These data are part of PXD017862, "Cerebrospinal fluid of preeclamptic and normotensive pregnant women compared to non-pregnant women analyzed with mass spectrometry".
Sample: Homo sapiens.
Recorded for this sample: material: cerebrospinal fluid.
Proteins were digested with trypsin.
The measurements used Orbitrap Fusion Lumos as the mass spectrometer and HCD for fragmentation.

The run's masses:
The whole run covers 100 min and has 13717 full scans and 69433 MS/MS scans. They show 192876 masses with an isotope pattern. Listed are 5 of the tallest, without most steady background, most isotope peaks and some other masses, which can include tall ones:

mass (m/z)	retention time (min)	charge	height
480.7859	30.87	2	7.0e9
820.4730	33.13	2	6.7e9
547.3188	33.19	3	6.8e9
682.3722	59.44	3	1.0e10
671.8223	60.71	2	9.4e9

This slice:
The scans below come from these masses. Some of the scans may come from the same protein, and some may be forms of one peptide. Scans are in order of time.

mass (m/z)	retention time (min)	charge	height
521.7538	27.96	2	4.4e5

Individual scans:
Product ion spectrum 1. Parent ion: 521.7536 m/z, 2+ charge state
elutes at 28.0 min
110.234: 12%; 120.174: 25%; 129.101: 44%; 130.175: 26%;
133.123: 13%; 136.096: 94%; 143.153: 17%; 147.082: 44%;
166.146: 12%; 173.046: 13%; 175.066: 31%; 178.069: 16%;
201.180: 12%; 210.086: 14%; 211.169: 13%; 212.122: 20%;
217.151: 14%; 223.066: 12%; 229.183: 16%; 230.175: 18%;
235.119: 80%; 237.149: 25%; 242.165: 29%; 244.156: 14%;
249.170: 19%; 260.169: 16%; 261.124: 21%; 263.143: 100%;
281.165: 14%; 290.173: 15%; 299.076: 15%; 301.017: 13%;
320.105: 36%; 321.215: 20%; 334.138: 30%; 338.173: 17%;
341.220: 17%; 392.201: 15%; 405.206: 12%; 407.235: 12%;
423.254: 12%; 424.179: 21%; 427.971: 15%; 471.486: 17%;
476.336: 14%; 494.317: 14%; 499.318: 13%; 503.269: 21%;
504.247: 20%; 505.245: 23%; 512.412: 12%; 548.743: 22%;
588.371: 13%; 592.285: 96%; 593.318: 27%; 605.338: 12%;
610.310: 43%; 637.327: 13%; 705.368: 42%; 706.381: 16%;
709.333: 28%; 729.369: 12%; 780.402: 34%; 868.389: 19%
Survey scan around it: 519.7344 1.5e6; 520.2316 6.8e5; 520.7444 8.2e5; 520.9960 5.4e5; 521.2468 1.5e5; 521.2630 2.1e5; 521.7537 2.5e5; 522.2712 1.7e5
Suggested sequence: SSYISICNR
How sure: near certain
Source protein: GDNF family receptor alpha-2 (GFRA2, O00451)
Annotation: 592.285: y_5 | 147.082: a_2 | 705.368: y_6 | 175.066: b_2 | 505.245: y_4 | 868.389: b_8 | 706.381: y_6 iso1

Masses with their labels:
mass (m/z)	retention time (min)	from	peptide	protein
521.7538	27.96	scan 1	SSYISICNR	GFRA2